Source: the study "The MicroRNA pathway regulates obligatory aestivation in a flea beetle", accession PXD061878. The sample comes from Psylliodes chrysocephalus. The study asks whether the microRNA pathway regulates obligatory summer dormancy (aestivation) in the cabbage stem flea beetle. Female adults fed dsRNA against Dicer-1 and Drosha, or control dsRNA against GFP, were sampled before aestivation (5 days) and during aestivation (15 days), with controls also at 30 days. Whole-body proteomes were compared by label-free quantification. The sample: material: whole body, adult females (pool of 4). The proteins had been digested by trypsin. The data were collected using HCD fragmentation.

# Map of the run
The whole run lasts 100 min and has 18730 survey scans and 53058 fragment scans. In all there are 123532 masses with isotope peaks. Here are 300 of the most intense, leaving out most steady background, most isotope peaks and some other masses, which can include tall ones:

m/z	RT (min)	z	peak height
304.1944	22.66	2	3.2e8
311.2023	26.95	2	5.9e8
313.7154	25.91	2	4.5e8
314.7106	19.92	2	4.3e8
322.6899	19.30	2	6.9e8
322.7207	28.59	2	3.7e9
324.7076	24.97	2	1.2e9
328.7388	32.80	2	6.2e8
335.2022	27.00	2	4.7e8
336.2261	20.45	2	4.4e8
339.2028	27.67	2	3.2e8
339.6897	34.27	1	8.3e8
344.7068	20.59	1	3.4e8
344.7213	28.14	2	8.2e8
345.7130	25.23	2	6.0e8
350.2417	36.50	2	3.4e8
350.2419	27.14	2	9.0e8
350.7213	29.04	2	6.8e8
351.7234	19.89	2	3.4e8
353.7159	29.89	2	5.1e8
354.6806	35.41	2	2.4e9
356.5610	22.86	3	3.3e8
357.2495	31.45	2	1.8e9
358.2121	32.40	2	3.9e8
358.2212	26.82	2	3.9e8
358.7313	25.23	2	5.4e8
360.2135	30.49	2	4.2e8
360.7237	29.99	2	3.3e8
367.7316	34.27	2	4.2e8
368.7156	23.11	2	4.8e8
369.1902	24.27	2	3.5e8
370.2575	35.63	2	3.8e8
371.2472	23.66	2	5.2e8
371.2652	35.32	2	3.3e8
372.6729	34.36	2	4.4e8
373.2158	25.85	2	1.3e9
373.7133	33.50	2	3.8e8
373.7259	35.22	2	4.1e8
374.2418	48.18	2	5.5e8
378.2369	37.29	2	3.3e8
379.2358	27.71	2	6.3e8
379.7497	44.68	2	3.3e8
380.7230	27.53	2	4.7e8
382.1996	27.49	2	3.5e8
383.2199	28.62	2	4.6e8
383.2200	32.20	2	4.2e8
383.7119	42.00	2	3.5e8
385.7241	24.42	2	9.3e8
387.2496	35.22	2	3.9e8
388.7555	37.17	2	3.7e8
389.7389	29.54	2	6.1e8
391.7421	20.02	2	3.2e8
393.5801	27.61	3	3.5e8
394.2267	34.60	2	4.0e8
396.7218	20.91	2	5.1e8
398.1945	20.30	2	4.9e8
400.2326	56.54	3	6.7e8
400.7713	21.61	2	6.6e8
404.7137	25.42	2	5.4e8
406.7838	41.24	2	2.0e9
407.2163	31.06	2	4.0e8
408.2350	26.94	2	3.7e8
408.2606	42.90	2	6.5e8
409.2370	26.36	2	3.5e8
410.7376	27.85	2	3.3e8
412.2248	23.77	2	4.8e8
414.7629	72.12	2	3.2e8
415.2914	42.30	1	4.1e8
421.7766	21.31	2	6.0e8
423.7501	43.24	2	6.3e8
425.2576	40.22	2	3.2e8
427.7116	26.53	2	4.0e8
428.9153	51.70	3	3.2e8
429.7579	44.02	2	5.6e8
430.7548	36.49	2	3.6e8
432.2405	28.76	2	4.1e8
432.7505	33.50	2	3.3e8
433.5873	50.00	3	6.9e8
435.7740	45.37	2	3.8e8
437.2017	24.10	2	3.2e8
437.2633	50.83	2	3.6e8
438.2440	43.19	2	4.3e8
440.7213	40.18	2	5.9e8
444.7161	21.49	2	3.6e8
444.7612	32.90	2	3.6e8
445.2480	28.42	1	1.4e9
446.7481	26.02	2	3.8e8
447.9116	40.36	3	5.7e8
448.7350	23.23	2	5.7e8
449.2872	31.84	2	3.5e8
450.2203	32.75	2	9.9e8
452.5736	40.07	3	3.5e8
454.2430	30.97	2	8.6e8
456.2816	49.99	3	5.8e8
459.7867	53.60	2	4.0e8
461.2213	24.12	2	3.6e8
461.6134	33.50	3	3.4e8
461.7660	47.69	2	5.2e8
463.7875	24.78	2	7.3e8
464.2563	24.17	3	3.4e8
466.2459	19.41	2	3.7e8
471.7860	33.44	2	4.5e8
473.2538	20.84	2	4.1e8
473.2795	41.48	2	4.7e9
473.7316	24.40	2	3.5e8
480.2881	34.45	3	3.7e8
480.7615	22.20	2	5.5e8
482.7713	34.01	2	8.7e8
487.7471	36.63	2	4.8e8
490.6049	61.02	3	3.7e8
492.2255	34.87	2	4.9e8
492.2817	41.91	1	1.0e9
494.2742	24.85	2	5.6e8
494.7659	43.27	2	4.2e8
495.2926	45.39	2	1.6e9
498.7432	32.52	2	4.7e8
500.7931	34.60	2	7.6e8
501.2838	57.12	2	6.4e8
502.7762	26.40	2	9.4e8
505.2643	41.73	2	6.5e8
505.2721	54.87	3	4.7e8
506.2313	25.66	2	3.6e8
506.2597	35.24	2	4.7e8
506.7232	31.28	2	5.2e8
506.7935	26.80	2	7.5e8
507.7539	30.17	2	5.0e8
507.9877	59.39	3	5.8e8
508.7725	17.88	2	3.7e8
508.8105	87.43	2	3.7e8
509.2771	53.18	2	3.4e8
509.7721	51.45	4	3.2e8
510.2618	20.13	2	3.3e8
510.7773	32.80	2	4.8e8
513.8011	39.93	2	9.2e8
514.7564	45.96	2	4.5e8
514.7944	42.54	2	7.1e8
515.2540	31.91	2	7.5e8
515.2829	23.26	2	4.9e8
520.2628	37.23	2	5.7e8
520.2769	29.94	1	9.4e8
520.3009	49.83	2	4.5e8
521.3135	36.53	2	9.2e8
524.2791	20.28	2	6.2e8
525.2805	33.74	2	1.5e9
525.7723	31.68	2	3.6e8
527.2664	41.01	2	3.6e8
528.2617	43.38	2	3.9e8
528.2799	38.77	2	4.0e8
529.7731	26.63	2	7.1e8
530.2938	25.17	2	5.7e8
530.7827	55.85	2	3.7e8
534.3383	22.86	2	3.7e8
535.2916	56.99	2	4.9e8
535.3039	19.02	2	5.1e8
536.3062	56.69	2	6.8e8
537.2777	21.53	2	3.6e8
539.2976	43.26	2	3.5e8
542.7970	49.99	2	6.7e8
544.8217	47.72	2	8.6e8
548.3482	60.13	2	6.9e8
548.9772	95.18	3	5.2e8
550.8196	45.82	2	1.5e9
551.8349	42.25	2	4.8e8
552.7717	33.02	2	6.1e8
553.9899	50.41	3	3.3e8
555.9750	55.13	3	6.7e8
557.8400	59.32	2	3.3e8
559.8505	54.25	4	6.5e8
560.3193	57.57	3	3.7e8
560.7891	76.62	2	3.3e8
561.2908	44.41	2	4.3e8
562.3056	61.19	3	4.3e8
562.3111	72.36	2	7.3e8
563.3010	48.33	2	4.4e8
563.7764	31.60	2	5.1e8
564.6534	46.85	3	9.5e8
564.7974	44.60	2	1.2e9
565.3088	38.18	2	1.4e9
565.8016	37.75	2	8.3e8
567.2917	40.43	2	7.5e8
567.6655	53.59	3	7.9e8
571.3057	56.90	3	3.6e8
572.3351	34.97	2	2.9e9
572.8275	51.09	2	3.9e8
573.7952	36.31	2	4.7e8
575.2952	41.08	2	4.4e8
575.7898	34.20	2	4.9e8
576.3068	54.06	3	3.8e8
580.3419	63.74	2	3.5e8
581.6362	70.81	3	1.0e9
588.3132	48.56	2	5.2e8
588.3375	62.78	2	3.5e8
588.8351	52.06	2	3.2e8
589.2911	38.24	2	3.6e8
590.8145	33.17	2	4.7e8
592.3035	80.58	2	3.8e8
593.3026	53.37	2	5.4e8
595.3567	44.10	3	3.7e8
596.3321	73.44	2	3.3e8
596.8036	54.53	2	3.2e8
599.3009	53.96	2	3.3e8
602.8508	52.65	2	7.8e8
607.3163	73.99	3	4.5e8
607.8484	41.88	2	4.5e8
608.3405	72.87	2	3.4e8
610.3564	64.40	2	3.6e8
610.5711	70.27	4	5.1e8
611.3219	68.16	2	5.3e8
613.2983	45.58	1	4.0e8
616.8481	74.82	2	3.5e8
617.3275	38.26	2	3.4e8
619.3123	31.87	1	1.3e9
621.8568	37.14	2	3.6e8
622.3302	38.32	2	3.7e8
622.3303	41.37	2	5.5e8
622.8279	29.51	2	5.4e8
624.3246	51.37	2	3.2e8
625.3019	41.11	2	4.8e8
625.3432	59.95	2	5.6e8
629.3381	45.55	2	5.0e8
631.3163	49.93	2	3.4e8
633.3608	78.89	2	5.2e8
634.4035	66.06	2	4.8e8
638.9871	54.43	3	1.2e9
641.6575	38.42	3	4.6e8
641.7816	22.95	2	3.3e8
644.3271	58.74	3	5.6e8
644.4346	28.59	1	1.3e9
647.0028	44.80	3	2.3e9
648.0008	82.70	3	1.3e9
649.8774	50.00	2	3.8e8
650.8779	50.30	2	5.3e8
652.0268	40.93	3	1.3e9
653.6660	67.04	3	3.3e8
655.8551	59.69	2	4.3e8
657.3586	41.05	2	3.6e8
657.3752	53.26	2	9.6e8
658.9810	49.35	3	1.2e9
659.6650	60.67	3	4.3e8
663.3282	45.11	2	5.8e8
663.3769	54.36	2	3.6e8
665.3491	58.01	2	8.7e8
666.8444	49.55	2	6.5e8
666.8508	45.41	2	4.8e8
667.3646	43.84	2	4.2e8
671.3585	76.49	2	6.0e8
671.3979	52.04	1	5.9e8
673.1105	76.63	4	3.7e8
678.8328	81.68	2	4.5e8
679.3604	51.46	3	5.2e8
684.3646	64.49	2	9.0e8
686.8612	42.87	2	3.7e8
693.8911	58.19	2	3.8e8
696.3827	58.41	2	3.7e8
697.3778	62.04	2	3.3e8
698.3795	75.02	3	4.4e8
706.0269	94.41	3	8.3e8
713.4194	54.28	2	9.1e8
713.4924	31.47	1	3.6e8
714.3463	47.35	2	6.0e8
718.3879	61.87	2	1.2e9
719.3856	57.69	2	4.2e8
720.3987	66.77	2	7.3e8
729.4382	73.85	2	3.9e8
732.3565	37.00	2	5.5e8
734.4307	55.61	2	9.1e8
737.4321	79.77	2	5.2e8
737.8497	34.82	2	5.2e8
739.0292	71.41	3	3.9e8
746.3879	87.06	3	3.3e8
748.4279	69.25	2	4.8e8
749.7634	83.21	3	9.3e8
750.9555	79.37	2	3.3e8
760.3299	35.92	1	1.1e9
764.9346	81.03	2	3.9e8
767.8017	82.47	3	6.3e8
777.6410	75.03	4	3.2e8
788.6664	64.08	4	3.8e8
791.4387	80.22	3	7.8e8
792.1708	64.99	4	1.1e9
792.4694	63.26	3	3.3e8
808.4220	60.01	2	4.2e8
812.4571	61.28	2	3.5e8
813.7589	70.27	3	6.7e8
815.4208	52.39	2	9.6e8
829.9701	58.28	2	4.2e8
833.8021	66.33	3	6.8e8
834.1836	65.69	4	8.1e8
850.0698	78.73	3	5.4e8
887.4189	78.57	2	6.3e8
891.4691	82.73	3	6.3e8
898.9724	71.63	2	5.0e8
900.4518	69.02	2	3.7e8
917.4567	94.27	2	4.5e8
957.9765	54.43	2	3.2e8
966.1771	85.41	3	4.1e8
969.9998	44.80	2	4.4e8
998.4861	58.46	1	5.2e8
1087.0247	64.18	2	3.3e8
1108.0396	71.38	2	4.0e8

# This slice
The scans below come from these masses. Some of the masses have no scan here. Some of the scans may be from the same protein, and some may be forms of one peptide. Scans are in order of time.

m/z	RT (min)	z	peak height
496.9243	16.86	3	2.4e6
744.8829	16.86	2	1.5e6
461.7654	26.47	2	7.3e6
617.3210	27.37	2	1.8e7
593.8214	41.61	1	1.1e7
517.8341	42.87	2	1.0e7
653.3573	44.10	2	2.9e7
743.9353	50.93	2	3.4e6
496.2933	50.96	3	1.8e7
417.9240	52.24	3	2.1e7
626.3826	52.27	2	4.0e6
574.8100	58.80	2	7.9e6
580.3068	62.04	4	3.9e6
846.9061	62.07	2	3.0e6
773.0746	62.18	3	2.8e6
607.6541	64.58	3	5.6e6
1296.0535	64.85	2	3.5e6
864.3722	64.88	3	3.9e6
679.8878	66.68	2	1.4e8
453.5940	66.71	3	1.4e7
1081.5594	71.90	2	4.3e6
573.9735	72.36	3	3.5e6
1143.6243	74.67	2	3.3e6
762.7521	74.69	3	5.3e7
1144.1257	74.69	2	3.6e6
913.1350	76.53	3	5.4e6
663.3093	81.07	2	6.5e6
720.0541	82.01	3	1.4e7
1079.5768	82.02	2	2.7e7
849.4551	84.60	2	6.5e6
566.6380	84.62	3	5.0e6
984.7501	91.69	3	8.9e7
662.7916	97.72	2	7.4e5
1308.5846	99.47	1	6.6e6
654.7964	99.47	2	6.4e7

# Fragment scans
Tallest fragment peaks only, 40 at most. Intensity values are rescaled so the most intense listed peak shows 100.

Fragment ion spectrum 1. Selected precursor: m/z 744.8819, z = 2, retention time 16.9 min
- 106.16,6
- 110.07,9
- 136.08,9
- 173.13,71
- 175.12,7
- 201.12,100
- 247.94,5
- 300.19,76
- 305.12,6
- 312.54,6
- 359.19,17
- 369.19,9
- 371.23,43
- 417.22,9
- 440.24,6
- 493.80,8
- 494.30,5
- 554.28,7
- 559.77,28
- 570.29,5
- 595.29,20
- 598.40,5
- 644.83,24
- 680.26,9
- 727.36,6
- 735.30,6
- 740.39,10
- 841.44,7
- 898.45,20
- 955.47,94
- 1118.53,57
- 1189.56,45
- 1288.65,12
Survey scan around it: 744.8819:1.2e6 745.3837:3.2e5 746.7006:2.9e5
Proposed sequence: TVVAYGGTSVNHQR
Confidence in the match: high
Other contenders: -
Assigned peaks: {"imm. H": 110.07, "imm. Y": 136.08, "a2": 173.13, "y1": 175.12, "b2": 201.12, "b3": 300.19, "b4": 371.23, "y3": 440.24, "y4": 554.28, "y10 2+": 559.77, "y11 2+": 595.29, "y12 2+": 644.83, "y6": 740.39, "y7": 841.44, "y8": 898.45, "y9": 955.47, "y10": 1118.53, "y11": 1189.56, "y12": 1288.65}

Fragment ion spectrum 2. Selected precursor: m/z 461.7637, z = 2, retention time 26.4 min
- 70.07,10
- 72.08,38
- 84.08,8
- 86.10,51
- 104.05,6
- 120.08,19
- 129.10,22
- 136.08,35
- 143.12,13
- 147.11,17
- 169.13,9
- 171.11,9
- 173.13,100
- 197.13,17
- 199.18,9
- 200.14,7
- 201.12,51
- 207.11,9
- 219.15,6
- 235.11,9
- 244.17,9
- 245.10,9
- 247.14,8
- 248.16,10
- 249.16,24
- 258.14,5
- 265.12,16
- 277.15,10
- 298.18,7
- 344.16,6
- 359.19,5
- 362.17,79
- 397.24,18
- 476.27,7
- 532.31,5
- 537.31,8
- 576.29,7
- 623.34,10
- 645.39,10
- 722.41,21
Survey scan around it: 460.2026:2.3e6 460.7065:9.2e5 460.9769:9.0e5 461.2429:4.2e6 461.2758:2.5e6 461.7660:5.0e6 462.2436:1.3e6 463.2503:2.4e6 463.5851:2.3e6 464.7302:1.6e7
Proposed sequence: TVVFVETK
Confidence in the match: fairly high
Other contenders: -
Assigned peaks: {"imm. V": 72.08, "imm. K-NH3": 84.08, "imm. F": 120.08, "y1-H2O": 129.10, "y1": 147.11, "a2": 173.13, "b2": 201.12, "y2": 248.16, "y3-H2O": 359.19, "y4": 476.27, "y5": 623.34, "y6": 722.41}

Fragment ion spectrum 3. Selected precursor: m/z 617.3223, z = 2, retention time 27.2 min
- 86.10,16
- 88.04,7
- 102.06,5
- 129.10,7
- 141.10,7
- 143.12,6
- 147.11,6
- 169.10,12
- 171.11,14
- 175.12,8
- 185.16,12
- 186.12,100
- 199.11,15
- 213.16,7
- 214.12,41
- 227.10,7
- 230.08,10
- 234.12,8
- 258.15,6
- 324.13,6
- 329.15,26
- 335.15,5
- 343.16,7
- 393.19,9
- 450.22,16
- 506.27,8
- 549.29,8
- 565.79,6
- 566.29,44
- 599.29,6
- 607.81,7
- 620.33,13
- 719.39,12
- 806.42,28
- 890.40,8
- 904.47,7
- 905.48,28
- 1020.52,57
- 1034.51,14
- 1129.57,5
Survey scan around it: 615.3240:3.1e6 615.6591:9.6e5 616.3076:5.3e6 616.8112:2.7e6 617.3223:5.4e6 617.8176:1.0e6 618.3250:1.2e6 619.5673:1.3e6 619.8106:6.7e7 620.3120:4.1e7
Proposed sequence: NVDVSVAVSTDK
Confidence in the match: high
Other contenders: -
Assigned peaks: {"imm. D": 88.04, "y1-H2O": 129.10, "internal VA-CO": 143.12, "y1": 147.11, "internal VA": 171.11, "a2": 186.12, "b2": 214.12, "internal SVA": 258.15, "b3": 329.15, "y4": 450.22, "y5": 549.29, "y6": 620.33, "y7": 719.39, "y8": 806.42, "y10": 1020.52}

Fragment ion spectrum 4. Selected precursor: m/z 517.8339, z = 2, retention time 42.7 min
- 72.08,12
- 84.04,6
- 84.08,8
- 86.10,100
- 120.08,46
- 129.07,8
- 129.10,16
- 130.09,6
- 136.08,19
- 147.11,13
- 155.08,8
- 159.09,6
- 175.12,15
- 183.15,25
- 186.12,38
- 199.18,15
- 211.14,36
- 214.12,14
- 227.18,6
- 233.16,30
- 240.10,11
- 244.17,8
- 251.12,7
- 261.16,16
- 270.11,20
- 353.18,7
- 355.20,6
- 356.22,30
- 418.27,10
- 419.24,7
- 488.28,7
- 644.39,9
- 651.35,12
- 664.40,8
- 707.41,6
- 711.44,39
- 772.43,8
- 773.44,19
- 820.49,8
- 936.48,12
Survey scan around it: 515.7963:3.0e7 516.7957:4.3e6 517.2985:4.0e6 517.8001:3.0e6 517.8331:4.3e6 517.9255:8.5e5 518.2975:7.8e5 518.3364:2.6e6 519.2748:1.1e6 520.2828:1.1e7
Proposed sequence: LPIPPVTAVK
Confidence in the match: medium
Other contenders: -
Assigned peaks: {"imm. V": 72.08, "imm. K-NH3": 84.08, "imm. L/I": 86.10, "y1-H2O": 129.10, "y1-NH3": 130.09, "y1": 147.11, "a2": 183.15, "b2": 211.14, "y7 2+": 356.22, "y4": 418.27, "y7": 711.44}

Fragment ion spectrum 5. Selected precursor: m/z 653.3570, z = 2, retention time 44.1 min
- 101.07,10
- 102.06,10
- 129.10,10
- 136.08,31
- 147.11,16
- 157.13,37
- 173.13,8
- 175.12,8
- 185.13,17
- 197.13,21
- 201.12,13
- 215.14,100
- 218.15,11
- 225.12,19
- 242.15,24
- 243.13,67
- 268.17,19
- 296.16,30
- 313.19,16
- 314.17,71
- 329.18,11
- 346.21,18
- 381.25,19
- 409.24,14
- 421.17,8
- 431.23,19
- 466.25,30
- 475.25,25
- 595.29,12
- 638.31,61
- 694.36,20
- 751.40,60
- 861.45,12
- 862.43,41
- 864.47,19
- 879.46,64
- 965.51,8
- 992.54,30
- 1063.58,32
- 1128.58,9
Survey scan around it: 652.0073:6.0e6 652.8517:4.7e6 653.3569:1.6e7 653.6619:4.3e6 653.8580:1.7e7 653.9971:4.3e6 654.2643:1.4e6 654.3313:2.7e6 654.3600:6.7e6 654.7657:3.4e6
Proposed sequence: ELAIQIYEQAK
Confidence in the match: high
Other contenders: -
Assigned peaks: {"imm. Q": 101.07, "a1": 102.06, "y1-H2O": 129.10, "imm. Y": 136.08, "y1": 147.11, "internal LA-CO": 157.13, "internal LA": 185.13, "y2-NH3": 201.12, "a2": 215.14, "y2": 218.15, "b2-H2O": 225.12, "internal IQ": 242.15, "b2": 243.13, "b3-H2O": 296.16, "internal AIQ": 313.19, "b3": 314.17, "y3-NH3": 329.18, "y3": 346.21, "b4-H2O": 409.24, "internal YEQ": 421.17, "y7-H2O 2+": 431.23, "y4": 475.25, "y5": 638.31, "y6": 751.40, "y7-H2O": 861.45, "y7-NH3": 862.43, "y7": 879.46, "y8": 992.54, "y9": 1063.58}

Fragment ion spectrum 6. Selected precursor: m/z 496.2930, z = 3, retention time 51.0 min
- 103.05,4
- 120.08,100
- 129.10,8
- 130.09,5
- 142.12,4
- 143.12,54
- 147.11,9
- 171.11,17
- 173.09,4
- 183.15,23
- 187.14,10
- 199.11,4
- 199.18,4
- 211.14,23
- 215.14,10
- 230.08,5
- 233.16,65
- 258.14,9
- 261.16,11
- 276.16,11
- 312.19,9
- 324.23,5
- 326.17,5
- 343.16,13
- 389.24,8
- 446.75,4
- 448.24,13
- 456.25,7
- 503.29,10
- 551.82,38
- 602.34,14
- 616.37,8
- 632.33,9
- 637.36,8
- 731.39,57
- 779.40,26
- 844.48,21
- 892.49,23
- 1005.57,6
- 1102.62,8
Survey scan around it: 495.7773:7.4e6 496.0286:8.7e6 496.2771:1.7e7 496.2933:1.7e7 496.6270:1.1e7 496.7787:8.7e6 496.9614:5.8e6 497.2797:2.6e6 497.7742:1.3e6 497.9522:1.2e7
Proposed sequence: GLITPIIFEAERK
Confidence in the match: high
Other contenders: -
Assigned peaks: {"imm. F": 120.08, "y1-H2O": 129.10, "y1-NH3": 130.09, "a2": 143.12, "y1": 147.11, "b2": 171.11, "internal PI-CO": 183.15, "internal IT-CO": 187.14, "internal TP": 199.11, "internal PI": 211.14, "internal IT": 215.14, "internal ITP": 312.19, "internal PII": 324.23, "y7 2+": 446.75, "y4": 503.29, "y9 2+": 551.82, "y10 2+": 602.34, "y5": 632.33, "y6": 779.40, "y7": 892.49, "y8": 1005.57, "y9": 1102.62}
Probable co-eluting peptide: FLDNLLEK, 2+, precursor 496.28. Ions: b2 261.16, y2 276.16, y3 389.24, y5 616.37, y6 731.39, y7 844.48

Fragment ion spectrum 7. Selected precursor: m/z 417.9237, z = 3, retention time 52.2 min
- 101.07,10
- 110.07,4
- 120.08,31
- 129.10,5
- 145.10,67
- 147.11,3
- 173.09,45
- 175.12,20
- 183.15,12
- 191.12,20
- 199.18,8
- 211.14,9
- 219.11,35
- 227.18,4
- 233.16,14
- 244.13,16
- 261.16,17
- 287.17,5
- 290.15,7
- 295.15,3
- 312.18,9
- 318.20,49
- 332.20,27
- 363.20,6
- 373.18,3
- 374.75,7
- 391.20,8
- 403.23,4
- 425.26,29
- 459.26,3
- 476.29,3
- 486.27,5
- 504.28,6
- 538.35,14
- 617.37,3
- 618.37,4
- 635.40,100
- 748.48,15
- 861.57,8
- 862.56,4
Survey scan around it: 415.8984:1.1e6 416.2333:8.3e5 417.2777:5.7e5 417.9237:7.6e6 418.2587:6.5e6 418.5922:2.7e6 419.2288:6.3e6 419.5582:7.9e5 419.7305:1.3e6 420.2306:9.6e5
Proposed sequence: TAAFLLPIIHR
Confidence in the match: high
Other contenders: -
Assigned peaks: {"imm. H": 110.07, "imm. F": 120.08, "a2": 145.10, "b2": 173.09, "y1": 175.12, "internal LP-CO": 183.15, "internal AF-CO": 191.12, "internal LL-CO": 199.18, "internal LP": 211.14, "internal AF": 219.11, "internal LL": 227.18, "internal FL-CO": 233.16, "b3": 244.13, "internal FL": 261.16, "internal AAF": 290.15, "y2-NH3": 295.15, "y2": 312.18, "y5 2+": 318.20, "internal AFL": 332.20, "a4": 363.20, "b4-H2O": 373.18, "y6 2+": 374.75, "b4": 391.20, "internal AAFL": 403.23, "y3": 425.26, "a5": 476.29, "b5-H2O": 486.27, "b5": 504.28, "y4": 538.35, "y5-NH3": 618.37, "y5": 635.40, "y6": 748.48, "y7": 861.57}

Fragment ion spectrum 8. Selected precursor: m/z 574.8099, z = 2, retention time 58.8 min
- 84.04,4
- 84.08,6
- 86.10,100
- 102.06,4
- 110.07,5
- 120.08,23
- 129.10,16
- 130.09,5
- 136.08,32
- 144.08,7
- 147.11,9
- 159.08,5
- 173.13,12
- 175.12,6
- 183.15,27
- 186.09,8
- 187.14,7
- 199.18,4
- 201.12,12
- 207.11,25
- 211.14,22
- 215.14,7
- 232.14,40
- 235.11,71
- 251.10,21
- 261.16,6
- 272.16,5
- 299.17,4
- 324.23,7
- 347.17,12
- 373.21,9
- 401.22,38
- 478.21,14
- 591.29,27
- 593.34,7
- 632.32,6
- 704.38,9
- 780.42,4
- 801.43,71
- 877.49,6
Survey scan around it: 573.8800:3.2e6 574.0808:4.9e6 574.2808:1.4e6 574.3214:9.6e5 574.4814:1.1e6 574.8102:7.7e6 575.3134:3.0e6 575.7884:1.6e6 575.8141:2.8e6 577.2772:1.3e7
Proposed sequence: YAIPIIMN[Deamidated]GR
Confidence in the match: high
Other contenders: -
Assigned peaks: {"imm. L/I": 86.10, "imm. Y": 136.08, "y1": 175.12, "internal IP-CO": 183.15, "a2": 207.11, "internal IP": 211.14, "y2": 232.14, "b2": 235.11, "internal IPI": 324.23, "y3": 347.17, "y7 2+": 401.22, "y4": 478.21, "y5": 591.29, "y6": 704.38, "y7": 801.43}

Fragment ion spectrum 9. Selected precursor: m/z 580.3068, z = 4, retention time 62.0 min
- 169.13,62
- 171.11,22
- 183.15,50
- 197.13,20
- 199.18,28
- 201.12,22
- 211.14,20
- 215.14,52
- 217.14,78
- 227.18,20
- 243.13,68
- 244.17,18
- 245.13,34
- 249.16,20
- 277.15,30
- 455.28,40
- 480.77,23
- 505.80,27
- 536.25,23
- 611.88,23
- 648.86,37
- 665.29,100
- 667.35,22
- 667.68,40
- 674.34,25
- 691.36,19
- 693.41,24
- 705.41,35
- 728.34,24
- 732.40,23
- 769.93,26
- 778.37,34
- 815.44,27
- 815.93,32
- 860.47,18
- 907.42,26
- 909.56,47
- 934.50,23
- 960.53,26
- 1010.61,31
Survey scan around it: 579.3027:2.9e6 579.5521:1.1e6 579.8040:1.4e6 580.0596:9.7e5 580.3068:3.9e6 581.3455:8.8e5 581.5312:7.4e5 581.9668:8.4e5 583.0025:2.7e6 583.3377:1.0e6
Proposed sequence: RYSEELELDDAVHTAILTLK selected as M+2
Confidence in the match: medium
Other contenders: -
Assigned peaks: {"b4": 536.25, "y12 2+": 648.86, "b5": 665.29, "y13 2+": 705.41, "y14 2+": 769.93, "b6": 778.37, "b7": 907.42}

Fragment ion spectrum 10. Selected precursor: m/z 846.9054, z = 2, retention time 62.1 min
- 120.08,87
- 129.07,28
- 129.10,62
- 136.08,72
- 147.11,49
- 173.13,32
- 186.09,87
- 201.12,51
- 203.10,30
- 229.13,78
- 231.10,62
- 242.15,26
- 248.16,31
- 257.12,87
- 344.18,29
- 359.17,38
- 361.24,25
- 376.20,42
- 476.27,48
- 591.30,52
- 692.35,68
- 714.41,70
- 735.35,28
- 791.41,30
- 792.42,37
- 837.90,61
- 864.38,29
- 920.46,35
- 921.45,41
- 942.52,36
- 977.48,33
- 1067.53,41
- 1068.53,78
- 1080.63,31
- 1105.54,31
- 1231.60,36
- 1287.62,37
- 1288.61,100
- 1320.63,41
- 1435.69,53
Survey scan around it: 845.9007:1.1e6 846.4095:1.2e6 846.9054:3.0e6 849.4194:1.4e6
Proposed sequence: QMLSQQLEYYFSR
Confidence in the match: fairly high
Other contenders: -
Assigned peaks: {"imm. F": 120.08, "imm. Y": 136.08, "y5": 735.35, "precursor-H2O 2+": 837.90, "y6": 864.38, "y7": 977.48, "y8": 1105.54, "y10": 1320.63}

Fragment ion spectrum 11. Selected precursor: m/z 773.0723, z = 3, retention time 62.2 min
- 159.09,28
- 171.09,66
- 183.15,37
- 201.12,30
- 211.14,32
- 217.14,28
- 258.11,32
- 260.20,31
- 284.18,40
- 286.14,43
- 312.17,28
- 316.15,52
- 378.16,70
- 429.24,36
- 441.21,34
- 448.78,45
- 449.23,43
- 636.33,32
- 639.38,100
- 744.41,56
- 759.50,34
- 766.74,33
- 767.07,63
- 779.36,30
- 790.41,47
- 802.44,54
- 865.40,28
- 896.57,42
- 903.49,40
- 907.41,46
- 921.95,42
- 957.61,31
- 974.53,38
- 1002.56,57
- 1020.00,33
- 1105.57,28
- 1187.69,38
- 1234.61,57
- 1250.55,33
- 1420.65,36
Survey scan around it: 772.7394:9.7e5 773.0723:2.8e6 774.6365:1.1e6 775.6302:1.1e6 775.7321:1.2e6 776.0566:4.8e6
Proposed sequence: RYSEELELDDAVHTAILTLK selected as M+1
Confidence in the match: medium
Other contenders: -
Assigned peaks: {"y2": 260.20, "internal DAV": 286.14, "y8 2+": 448.78, "y7": 759.50, "precursor-H2O 3+": 766.74, "precursor-NH3 3+": 767.07, "b13 2+": 779.36, "b15 2+": 865.40, "b7": 907.41, "b16 2+": 921.95, "b18-H2O 2+": 1020.00, "b10": 1250.55, "b12": 1420.65}

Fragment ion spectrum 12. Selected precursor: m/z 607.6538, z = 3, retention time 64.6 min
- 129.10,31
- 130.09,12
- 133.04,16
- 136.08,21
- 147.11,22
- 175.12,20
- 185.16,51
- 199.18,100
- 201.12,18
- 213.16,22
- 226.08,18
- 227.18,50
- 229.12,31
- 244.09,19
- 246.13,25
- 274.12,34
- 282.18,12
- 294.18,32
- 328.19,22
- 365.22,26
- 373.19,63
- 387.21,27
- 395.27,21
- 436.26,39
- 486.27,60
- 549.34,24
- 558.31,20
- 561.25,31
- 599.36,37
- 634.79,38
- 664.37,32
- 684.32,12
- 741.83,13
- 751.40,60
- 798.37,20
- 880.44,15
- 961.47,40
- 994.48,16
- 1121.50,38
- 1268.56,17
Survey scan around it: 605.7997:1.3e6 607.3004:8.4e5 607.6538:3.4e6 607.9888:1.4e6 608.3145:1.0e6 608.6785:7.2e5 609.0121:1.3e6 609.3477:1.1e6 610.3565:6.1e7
Proposed sequence: LVC[Carbamidomethyl]IIVENESDIAAFK
Confidence in the match: high
Other contenders: -
Assigned peaks: {"y1-H2O": 129.10, "y1-NH3": 130.09, "imm. C(cam)": 133.04, "y1": 147.11, "a2": 185.16, "internal VE-CO": 201.12, "b2": 213.16, "internal EN-H2O": 226.08, "internal VE": 229.12, "internal EN": 244.09, "internal C[Carbamidomethyl]I-CO": 246.13, "internal C[Carbamidomethyl]I": 274.12, "y2": 294.18, "y3": 365.22, "b3": 373.19, "internal C[Carbamidomethyl]II": 387.21, "y4": 436.26, "b4": 486.27, "y5": 549.34, "b5": 599.36, "y6": 664.37, "y7": 751.40, "y8": 880.44, "y9": 994.48}
Probable co-eluting peptide: LILDVFC[Carbamidomethyl]GSQMHFVR, 3+, precursor 607.98. Ions: y1 175.12, b2 227.18, y4 558.31, y8 961.47, y9 1121.50, y10 1268.56

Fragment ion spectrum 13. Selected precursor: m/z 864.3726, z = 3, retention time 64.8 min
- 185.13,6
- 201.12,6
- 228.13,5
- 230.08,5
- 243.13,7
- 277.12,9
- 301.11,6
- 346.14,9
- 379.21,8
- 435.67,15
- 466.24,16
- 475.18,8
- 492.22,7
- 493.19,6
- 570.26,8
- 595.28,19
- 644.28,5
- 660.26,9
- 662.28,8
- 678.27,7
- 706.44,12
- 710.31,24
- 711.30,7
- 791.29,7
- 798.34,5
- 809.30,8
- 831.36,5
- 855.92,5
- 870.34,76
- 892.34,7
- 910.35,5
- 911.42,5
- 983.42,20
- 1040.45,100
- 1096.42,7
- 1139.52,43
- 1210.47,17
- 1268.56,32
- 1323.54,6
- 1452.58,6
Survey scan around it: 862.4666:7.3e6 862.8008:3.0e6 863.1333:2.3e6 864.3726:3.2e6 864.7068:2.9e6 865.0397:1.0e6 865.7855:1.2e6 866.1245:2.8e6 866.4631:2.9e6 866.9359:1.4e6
Proposed sequence: ESFEGQMTADNIEVGIC[Carbamidomethyl]DESGFR
Confidence in the match: high
Other contenders: -
Assigned peaks: {"internal NI": 228.13, "internal DN": 230.08, "internal IE": 243.13, "internal FE": 277.12, "internal ADN": 301.11, "b3-H2O": 346.14, "y3": 379.21, "y7 2+": 435.67, "y4": 466.24, "b4-H2O": 475.18, "y8 2+": 492.22, "b4": 493.19, "y10 2+": 570.26, "y5": 595.28, "b6-H2O": 660.26, "b6": 678.27, "y6": 710.31, "b7-H2O": 791.29, "b7": 809.30, "y7": 870.34, "b8-H2O": 892.34, "b8": 910.35, "y8": 983.42, "y9": 1040.45, "b10": 1096.42, "y10": 1139.52, "b11": 1210.47, "y11": 1268.56, "b12": 1323.54, "b13": 1452.58}

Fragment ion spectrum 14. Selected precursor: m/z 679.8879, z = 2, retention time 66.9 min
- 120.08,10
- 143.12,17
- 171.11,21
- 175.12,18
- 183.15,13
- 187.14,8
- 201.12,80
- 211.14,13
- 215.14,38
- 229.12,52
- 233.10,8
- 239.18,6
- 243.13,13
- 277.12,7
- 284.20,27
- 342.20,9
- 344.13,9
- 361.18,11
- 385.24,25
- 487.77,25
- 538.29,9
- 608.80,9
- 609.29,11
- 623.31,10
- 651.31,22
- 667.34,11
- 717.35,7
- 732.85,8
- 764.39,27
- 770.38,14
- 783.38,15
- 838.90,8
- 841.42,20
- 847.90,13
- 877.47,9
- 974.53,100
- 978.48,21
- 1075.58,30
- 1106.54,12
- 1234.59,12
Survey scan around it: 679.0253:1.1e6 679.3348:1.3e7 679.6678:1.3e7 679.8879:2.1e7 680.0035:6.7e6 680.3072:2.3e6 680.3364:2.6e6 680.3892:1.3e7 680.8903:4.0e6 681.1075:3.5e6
Compared with scan 6, this peptide measures about 128.10 Da lighter. Shared peaks include scan 6's b2. Moved by the same mass, divided by the ion's charge: scan 6's y6 to 651.31 (y5 here), y7 to 764.39 (y6 here), y8 to 877.47 (y7 here), y9 to 974.53 (y8 here), y9 2+ to 487.77 (y8 2+ here).
Proposed sequence: GLITPIIFEAER
Confidence in the match: high
Other contenders: -
Assigned peaks: {"imm. F": 120.08, "a2": 143.12, "b2": 171.11, "y1": 175.12, "internal PI-CO": 183.15, "internal IT-CO": 187.14, "internal PI": 211.14, "internal IT": 215.14, "internal FE": 277.12, "b3": 284.20, "b4": 385.24, "y8 2+": 487.77, "y9 2+": 538.29, "y5": 651.31, "y6": 764.39, "y7": 877.47, "y8": 974.53, "y9": 1075.58}
Probable co-eluting peptide: DLIETMVQQHAFYVGER, 3+, precursor 679.34. Ions: b2 229.12, b3 342.20, y3 361.18, y5 623.31, y6 770.38, y7 841.42, y8 978.48, y9 1106.54, y10 1234.59

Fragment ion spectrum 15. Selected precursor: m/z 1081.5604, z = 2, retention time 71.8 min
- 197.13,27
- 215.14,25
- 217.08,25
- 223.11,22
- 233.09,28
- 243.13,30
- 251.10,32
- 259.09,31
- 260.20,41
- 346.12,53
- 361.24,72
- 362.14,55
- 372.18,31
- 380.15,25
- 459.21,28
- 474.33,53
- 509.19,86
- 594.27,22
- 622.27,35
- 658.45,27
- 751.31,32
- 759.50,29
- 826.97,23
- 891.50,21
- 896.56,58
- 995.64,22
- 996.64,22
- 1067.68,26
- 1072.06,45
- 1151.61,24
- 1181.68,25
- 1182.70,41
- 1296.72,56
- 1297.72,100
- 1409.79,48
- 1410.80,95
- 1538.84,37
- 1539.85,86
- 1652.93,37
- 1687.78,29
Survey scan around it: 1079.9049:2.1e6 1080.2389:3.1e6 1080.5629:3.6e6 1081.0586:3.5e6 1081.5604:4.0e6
Proposed sequence: YSEELELDDAVHTAILTLK selected as M+2
Confidence in the match: high
Other contenders: -
Assigned peaks: {"internal LT-H2O": 197.13, "internal LT": 215.14, "internal SE": 217.08, "a2": 223.11, "b2-H2O": 233.09, "internal EL": 243.13, "b2": 251.10, "internal EE": 259.09, "y2": 260.20, "internal SEE": 346.12, "y3": 361.24, "b3-H2O": 362.14, "internal EEL": 372.18, "b3": 380.15, "internal SEEL": 459.21, "y4": 474.33, "b4": 509.19, "a5": 594.27, "b5": 622.27, "y6": 658.45, "b6": 751.31, "y7": 759.50, "y8": 896.56, "y11": 1181.68, "y11 iso1": 1182.70, "y12": 1296.72, "y12 iso1": 1297.72, "y13": 1409.79, "y13 iso1": 1410.80, "y14": 1538.84, "y14 iso1": 1539.85}

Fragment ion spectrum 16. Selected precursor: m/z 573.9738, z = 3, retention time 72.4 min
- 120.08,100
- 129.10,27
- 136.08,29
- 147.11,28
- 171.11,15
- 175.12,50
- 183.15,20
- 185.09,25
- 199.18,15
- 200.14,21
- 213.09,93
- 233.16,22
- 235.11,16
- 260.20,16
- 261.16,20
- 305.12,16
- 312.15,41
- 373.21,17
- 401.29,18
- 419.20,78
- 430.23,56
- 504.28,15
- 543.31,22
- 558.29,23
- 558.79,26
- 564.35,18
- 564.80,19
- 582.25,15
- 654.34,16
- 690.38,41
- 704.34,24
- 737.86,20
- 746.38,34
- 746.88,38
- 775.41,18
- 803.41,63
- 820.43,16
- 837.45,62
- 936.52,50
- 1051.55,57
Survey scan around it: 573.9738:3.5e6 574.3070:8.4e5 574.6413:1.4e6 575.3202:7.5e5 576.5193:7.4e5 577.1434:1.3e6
Proposed sequence: RFDPSTVKDFLANIP
Confidence in the match: medium
Other contenders: -
Assigned peaks: {"imm. F": 120.08, "b3": 419.20, "internal KDFL": 504.28, "b6": 704.34, "b13-NH3 2+": 737.86, "b13 2+": 746.38, "b13 2+ iso1": 746.88, "a7": 775.41, "b7": 803.41}

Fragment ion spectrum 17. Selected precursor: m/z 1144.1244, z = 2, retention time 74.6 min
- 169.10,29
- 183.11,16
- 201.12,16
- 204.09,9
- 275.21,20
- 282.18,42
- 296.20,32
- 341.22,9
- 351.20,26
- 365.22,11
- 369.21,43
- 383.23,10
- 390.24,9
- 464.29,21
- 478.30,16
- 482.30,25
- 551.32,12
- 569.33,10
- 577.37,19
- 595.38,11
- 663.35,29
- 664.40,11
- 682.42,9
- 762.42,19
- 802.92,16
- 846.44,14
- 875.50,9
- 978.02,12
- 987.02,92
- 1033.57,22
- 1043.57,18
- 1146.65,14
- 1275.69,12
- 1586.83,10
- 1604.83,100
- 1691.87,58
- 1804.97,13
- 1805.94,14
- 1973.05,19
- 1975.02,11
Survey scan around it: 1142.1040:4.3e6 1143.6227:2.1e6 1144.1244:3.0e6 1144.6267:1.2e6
Proposed sequence: VTLPALSPTMELGTIVSWDKK selected as M+1
Confidence in the match: high
Other contenders: -
Assigned peaks: {"internal PA": 169.10, "b2-H2O": 183.11, "b2": 201.12, "y2": 275.21, "internal LPA": 282.18, "b3-H2O": 296.20, "internal PALS": 369.21, "internal TLPA": 383.23, "y3": 390.24, "b5-H2O": 464.29, "b5": 482.30, "b6-H2O": 577.37, "b6": 595.38, "y5": 663.35, "b7-H2O": 664.40, "b7": 682.42, "y6": 762.42, "y14 2+": 802.92, "y15 2+": 846.44, "y7": 875.50, "y18-H2O 2+": 978.02, "y18 2+": 987.02, "y9": 1033.57, "y19 2+": 1043.57, "y10": 1146.65, "y11": 1275.69, "y14-H2O": 1586.83, "y14": 1604.83, "y15": 1691.87, "y16": 1804.97, "y18": 1973.05}

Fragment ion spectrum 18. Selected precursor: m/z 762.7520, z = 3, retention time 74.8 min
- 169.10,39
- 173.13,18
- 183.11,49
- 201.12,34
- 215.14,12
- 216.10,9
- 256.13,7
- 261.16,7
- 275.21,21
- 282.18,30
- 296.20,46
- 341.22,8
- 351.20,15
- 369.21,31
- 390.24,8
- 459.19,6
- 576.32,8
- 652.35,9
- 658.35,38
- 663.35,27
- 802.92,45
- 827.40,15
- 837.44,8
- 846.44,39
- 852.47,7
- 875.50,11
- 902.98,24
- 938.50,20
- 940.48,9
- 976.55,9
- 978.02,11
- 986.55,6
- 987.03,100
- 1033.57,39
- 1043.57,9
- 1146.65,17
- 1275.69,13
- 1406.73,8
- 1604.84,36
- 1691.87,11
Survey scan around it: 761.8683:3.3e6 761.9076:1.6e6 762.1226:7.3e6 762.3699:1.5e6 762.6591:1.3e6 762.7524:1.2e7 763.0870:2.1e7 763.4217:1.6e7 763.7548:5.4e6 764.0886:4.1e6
Proposed sequence: VTLPALSPTMELGTIVSWDKK
Confidence in the match: high
Other contenders: -
Assigned peaks: {"internal PA": 169.10, "a2": 173.13, "b2-H2O": 183.11, "b2": 201.12, "internal TL": 215.14, "y2": 275.21, "internal LPA": 282.18, "b3-H2O": 296.20, "internal PALS": 369.21, "y3": 390.24, "internal PTME": 459.19, "y4": 576.32, "y18 3+": 658.35, "y5": 663.35, "y14 2+": 802.92, "y15-H2O 2+": 837.44, "y15 2+": 846.44, "y7": 875.50, "y16 2+": 902.98, "y17 2+": 938.50, "y8": 976.55, "y18-H2O 2+": 978.02, "y18 2+": 987.03, "y9": 1033.57, "y19 2+": 1043.57, "y10": 1146.65, "y11": 1275.69, "y12": 1406.73, "y14": 1604.84, "y15": 1691.87}

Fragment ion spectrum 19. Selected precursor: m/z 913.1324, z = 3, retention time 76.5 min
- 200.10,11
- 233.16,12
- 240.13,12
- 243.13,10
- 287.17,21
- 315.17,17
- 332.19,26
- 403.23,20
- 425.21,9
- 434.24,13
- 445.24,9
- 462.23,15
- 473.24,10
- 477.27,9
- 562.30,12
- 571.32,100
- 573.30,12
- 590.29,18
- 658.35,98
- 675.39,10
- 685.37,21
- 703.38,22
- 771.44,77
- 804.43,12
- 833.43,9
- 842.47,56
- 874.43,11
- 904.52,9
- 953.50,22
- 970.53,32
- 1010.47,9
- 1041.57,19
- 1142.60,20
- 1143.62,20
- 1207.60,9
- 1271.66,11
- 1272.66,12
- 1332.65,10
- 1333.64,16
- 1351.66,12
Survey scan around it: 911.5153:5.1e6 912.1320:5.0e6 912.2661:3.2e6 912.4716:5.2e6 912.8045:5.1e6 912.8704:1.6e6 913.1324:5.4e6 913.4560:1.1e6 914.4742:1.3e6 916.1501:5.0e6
Proposed sequence: GSGLFGAITSSDLGSLETAQALSPAAGQK selected as M+3
Confidence in the match: fairly high
Other contenders: -
Assigned peaks: {"internal AQ": 200.10, "internal PAA": 240.13, "internal LE": 243.13, "a4": 287.17, "b4": 315.17, "y3": 332.19, "y4": 403.23, "internal PAAGQ": 425.21, "a5": 434.24, "b5": 462.23, "a7": 562.30, "y6": 571.32, "b7": 590.29, "y7": 658.35, "a8": 675.39, "b8-H2O": 685.37, "b8": 703.38, "y8": 771.44, "b9": 804.43, "y9": 842.47, "y10-NH3": 953.50, "y10": 970.53, "y11": 1041.57, "y13": 1271.66, "y13 iso1": 1272.66, "b15-H2O": 1332.65, "b15-H2O iso1": 1333.64}

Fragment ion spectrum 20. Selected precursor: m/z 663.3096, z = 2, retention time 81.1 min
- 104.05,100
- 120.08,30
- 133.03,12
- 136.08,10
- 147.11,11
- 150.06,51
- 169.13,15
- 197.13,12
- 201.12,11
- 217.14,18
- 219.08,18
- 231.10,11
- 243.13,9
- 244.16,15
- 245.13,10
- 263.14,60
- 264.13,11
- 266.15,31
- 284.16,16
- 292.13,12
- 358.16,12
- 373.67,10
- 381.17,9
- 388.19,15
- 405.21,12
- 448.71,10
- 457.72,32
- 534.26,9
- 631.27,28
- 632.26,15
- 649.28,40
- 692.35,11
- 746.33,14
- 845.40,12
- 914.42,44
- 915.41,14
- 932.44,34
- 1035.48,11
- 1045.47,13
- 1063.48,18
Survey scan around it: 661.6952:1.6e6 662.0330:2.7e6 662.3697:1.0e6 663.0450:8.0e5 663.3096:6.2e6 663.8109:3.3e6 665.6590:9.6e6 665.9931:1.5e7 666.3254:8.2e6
Proposed sequence: QYLEDPVSMIM
Confidence in the match: high
Other contenders: -
Assigned peaks: {"imm. M": 104.05, "imm. Y": 136.08, "y1": 150.06, "internal PV-CO": 169.13, "internal PV": 197.13, "internal SM": 219.08, "internal LE": 243.13, "y2-H2O": 245.13, "y2": 263.14, "a2": 264.13, "internal PVS-H2O": 266.15, "internal PVS": 284.16, "b2": 292.13, "internal LED": 358.16, "b3-NH3": 388.19, "b3": 405.21, "b4": 534.26, "b5-H2O": 631.27, "b5-NH3": 632.26, "b5": 649.28, "b6": 746.33, "b7": 845.40, "b8-H2O": 914.42, "b8-NH3": 915.41, "b8": 932.44, "a9": 1035.48, "b9-H2O": 1045.47, "b9": 1063.48}

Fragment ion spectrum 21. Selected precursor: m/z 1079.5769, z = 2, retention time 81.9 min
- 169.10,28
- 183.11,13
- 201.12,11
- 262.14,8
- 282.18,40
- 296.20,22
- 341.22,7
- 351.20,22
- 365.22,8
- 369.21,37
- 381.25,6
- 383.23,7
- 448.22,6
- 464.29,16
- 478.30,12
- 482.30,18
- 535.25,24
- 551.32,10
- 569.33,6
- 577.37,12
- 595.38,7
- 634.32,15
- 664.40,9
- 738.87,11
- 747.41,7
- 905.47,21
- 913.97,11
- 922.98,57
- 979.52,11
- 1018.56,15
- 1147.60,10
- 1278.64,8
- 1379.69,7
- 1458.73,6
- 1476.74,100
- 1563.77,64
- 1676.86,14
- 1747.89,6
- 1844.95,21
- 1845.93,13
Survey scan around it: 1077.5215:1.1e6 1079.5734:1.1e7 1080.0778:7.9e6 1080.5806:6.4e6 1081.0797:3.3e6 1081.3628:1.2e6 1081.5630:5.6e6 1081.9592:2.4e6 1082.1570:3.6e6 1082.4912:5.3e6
Compared with scan 18, this peptide measures about 128.09 Da lighter. Recurring here: scan 18's b2. Moved by the same mass: that scan's y3 to 262.14 (y2 here), y4 to 448.22 (y3 here), y5 to 535.25 (y4 here), y7 to 747.41 (y6 here), y9 to 905.47 (y8 here).
Proposed sequence: VTLPALSPTMELGTIVSWDK
Confidence in the match: high
Other contenders: -
Assigned peaks: {"internal PA": 169.10, "b2-H2O": 183.11, "b2": 201.12, "y2": 262.14, "internal LPA": 282.18, "b3-H2O": 296.20, "internal PALS": 369.21, "internal TLPA": 383.23, "y3": 448.22, "b5-H2O": 464.29, "b5": 482.30, "y4": 535.25, "b6-H2O": 577.37, "b6": 595.38, "y5": 634.32, "b7-H2O": 664.40, "y13 2+": 738.87, "y6": 747.41, "y8": 905.47, "y17-H2O 2+": 913.97, "y17 2+": 922.98, "y18 2+": 979.52, "y9": 1018.56, "y10": 1147.60, "y11": 1278.64, "y12": 1379.69, "y13-H2O": 1458.73, "y13": 1476.74, "y14": 1563.77, "y15": 1676.86, "y16": 1747.89, "y17": 1844.95}

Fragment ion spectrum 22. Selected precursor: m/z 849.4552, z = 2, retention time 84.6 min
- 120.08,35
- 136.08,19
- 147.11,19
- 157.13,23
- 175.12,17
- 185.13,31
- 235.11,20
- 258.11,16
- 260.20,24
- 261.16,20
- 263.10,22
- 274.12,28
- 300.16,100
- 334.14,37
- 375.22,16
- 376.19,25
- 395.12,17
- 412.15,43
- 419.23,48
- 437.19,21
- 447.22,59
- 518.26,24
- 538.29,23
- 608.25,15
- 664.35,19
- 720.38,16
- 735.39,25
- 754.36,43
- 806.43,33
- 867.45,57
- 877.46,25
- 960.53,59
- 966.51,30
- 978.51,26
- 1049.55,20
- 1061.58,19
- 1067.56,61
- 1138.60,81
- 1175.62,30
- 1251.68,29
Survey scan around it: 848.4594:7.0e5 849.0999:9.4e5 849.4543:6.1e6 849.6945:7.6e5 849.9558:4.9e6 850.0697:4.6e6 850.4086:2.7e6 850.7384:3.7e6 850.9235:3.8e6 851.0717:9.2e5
Proposed sequence: IADFLATVLSEYDIK
Confidence in the match: high
Other contenders: -
Assigned peaks: {"imm. F": 120.08, "imm. Y": 136.08, "y1": 147.11, "a2": 157.13, "b2": 185.13, "internal DF-CO": 235.11, "y2": 260.20, "internal FL": 261.16, "internal DF": 263.10, "b3": 300.16, "internal ADF": 334.14, "y3": 375.22, "internal DFL": 376.19, "a4": 419.23, "b4": 447.22, "y4": 538.29, "y6": 754.36, "y7": 867.45, "y8": 966.51, "y9-H2O": 1049.55, "y9": 1067.56, "y10": 1138.60, "y11": 1251.68}

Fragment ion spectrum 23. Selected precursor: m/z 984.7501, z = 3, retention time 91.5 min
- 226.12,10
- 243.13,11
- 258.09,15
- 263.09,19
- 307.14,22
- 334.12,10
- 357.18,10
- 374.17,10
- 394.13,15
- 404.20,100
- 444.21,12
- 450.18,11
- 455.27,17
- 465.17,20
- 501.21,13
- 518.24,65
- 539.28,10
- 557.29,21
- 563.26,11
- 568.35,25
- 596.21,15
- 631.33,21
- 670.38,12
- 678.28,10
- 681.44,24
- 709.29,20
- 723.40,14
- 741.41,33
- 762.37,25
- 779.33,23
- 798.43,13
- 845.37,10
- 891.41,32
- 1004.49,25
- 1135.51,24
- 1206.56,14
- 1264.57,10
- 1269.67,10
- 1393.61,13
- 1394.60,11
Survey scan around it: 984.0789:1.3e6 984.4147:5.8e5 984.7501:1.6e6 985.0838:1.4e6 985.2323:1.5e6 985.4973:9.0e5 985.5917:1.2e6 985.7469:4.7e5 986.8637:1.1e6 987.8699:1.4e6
Proposed sequence: no confident match

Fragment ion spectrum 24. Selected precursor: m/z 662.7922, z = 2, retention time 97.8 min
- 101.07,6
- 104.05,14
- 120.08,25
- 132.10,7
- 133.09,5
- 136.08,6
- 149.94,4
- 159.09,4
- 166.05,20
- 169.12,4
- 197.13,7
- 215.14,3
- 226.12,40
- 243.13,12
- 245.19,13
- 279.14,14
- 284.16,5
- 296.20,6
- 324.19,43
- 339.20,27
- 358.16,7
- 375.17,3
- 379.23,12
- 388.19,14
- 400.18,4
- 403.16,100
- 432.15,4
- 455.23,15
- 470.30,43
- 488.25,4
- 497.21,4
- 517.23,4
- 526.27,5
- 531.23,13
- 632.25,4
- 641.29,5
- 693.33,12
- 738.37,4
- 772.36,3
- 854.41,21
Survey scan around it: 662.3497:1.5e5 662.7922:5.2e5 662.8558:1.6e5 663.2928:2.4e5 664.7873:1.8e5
Proposed sequence: [Gln->pyro-Glu]-QYLEDPVSMIM[Oxidation]
Confidence in the match: high
Other contenders: -
Assigned peaks: {"imm. Q": 101.07, "imm. M": 104.05, "imm. Y": 136.08, "y1": 166.05, "y2-CH4SO": 215.14, "y2": 279.14, "b3": 388.19, "y4": 497.21, "b4": 517.23, "b5": 632.25, "y6": 693.33}

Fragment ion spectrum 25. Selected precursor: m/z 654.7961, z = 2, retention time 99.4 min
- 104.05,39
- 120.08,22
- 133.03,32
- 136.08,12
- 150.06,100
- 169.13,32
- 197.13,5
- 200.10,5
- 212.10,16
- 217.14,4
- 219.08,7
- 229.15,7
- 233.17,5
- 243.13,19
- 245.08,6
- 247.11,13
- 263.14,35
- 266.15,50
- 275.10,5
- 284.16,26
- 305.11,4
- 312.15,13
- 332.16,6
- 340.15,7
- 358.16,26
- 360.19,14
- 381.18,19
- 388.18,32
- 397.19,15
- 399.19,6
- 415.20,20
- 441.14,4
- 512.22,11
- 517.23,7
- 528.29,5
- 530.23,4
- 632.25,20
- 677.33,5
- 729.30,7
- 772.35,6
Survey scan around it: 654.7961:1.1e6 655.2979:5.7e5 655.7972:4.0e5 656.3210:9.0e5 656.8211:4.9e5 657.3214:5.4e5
Against scan 24, this peptide measures about 15.99 Da lighter. The peaks in common include that scan's b3, b4 and b5. Shifted by that mass: that scan's y1 to 150.06, y2 to 263.14, y6 to 677.33.
Proposed sequence: [Gln->pyro-Glu]-QYLEDPVSMIM
Confidence in the match: high
Other contenders: -
Assigned peaks: {"imm. M": 104.05, "imm. Y": 136.08, "y1": 150.06, "internal PV-CO": 169.13, "internal PV": 197.13, "internal SM": 219.08, "internal LE": 243.13, "internal ED": 245.08, "a2": 247.11, "y2": 263.14, "internal PVS-H2O": 266.15, "b2": 275.10, "internal PVS": 284.16, "internal DPV": 312.15, "internal SMI": 332.16, "internal LED-H2O": 340.15, "internal LED": 358.16, "a3": 360.19, "b3": 388.18, "internal DPVS": 399.19, "internal PVSM": 415.20, "b4": 517.23, "b5": 632.25, "y6": 677.33, "b6": 729.30}

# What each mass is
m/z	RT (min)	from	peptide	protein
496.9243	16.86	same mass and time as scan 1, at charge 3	TVVAYGGTSVNHQR	RNA helicase (A0A9P0D6S9)
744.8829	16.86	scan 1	TVVAYGGTSVNHQR	RNA helicase (A0A9P0D6S9)
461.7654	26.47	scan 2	TVVFVETK	RNA helicase (A0A9P0D6S9)
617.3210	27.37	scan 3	NVDVSVAVSTDK	dihydrolipoyllysine-residue acetyltransferase (A0A9P0D801)
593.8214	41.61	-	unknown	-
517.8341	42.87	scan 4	LPIPPVTAVK (uncertain)	HTH La-type RNA-binding domain-containing protein (A0A9P0CL97), if the peptide is right
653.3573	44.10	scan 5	ELAIQIYEQAK	RNA helicase (A0A9P0D6S9)
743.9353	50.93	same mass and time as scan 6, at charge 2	GLITPIIFEAERK	dihydrolipoyllysine-residue acetyltransferase (A0A9P0D801)
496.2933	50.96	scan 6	GLITPIIFEAERK	dihydrolipoyllysine-residue acetyltransferase (A0A9P0D801)
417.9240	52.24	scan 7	TAAFLLPIIHR	RNA helicase (A0A9P0D6S9)
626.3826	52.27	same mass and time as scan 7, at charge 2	TAAFLLPIIHR	RNA helicase (A0A9P0D6S9)
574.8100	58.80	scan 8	YAIPIIMN[Deamidated]GR	RNA helicase (A0A9P0D6S9)
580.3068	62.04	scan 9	RYSEELELDDAVHTAILTLK selected as M+2 (uncertain)	Proteasome subunit alpha type (A0A9P0CMX5), if the peptide is right
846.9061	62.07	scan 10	QMLSQQLEYYFSR	HTH La-type RNA-binding domain-containing protein (A0A9P0CL97)
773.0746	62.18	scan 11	RYSEELELDDAVHTAILTLK selected as M+1 (uncertain)	Proteasome subunit alpha type (A0A9P0CMX5), if the peptide is right
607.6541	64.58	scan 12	LVC[Carbamidomethyl]IIVENESDIAAFK	dihydrolipoyllysine-residue acetyltransferase (A0A9P0D801)
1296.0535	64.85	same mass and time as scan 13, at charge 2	ESFEGQMTADNIEVGIC[Carbamidomethyl]DESGFR	Proteasome subunit alpha type (A0A9P0CMX5)
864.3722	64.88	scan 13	ESFEGQMTADNIEVGIC[Carbamidomethyl]DESGFR	Proteasome subunit alpha type (A0A9P0CMX5)
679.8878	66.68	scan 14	GLITPIIFEAER	dihydrolipoyllysine-residue acetyltransferase (A0A9P0D801)
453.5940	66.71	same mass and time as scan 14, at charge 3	GLITPIIFEAER	dihydrolipoyllysine-residue acetyltransferase (A0A9P0D801)
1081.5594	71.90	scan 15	YSEELELDDAVHTAILTLK selected as M+2	Proteasome subunit alpha type (A0A9P0CMX5)
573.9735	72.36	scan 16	RFDPSTVKDFLANIP (uncertain)	Proteasome subunit alpha type (A0A9P0CMX5), if the peptide is right
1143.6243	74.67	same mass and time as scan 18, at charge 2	VTLPALSPTMELGTIVSWDKK	dihydrolipoyllysine-residue acetyltransferase (A0A9P0D801)
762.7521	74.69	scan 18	VTLPALSPTMELGTIVSWDKK	dihydrolipoyllysine-residue acetyltransferase (A0A9P0D801)
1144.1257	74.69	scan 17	VTLPALSPTMELGTIVSWDKK selected as M+1	dihydrolipoyllysine-residue acetyltransferase (A0A9P0D801)
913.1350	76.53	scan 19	GSGLFGAITSSDLGSLETAQALSPAAGQK selected as M+3	dihydrolipoyllysine-residue acetyltransferase (A0A9P0D801)
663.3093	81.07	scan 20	QYLEDPVSMIM	dihydrolipoyllysine-residue acetyltransferase (A0A9P0D801)
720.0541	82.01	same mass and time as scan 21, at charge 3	VTLPALSPTMELGTIVSWDK	dihydrolipoyllysine-residue acetyltransferase (A0A9P0D801)
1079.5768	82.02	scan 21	VTLPALSPTMELGTIVSWDK	dihydrolipoyllysine-residue acetyltransferase (A0A9P0D801)
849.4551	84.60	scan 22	IADFLATVLSEYDIK	RNA helicase (A0A9P0D6S9)
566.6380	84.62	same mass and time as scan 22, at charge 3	IADFLATVLSEYDIK	RNA helicase (A0A9P0D6S9)
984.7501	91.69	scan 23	unknown	-
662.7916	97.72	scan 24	[Gln->pyro-Glu]-QYLEDPVSMIM[Oxidation]	dihydrolipoyllysine-residue acetyltransferase (A0A9P0D801)
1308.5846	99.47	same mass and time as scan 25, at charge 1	[Gln->pyro-Glu]-QYLEDPVSMIM	dihydrolipoyllysine-residue acetyltransferase (A0A9P0D801)
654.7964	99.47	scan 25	[Gln->pyro-Glu]-QYLEDPVSMIM	dihydrolipoyllysine-residue acetyltransferase (A0A9P0D801)

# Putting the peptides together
- Scans 1, 2, 5, 7, 8 and 22: 6 peptides of RNA helicase (PSYICH_LOCUS15060, A0A9P0D6S9). These scans cover residues 283-292, 305-315, 342-352, 362-375, 508-515 and 517-531 of its 677 residues.
- Scans 3, 6, 12, 14, 17, 18, 19, 20, 21, 24 and 25: 8 peptides of dihydrolipoyllysine-residue acetyltransferase (PSYICH_LOCUS13433, A0A9P0D801). These scans cover residues 75-95, 143-158, 236-264, 367-391 and 497-507 of its 507 residues.
- Scans 13 and 15: 2 peptides of Proteasome subunit alpha type (PSYICH_LOCUS2840, A0A9P0CMX5). These scans cover residues 178-219 of its 234 residues. Scans 9, 11 and 16 may belong here too.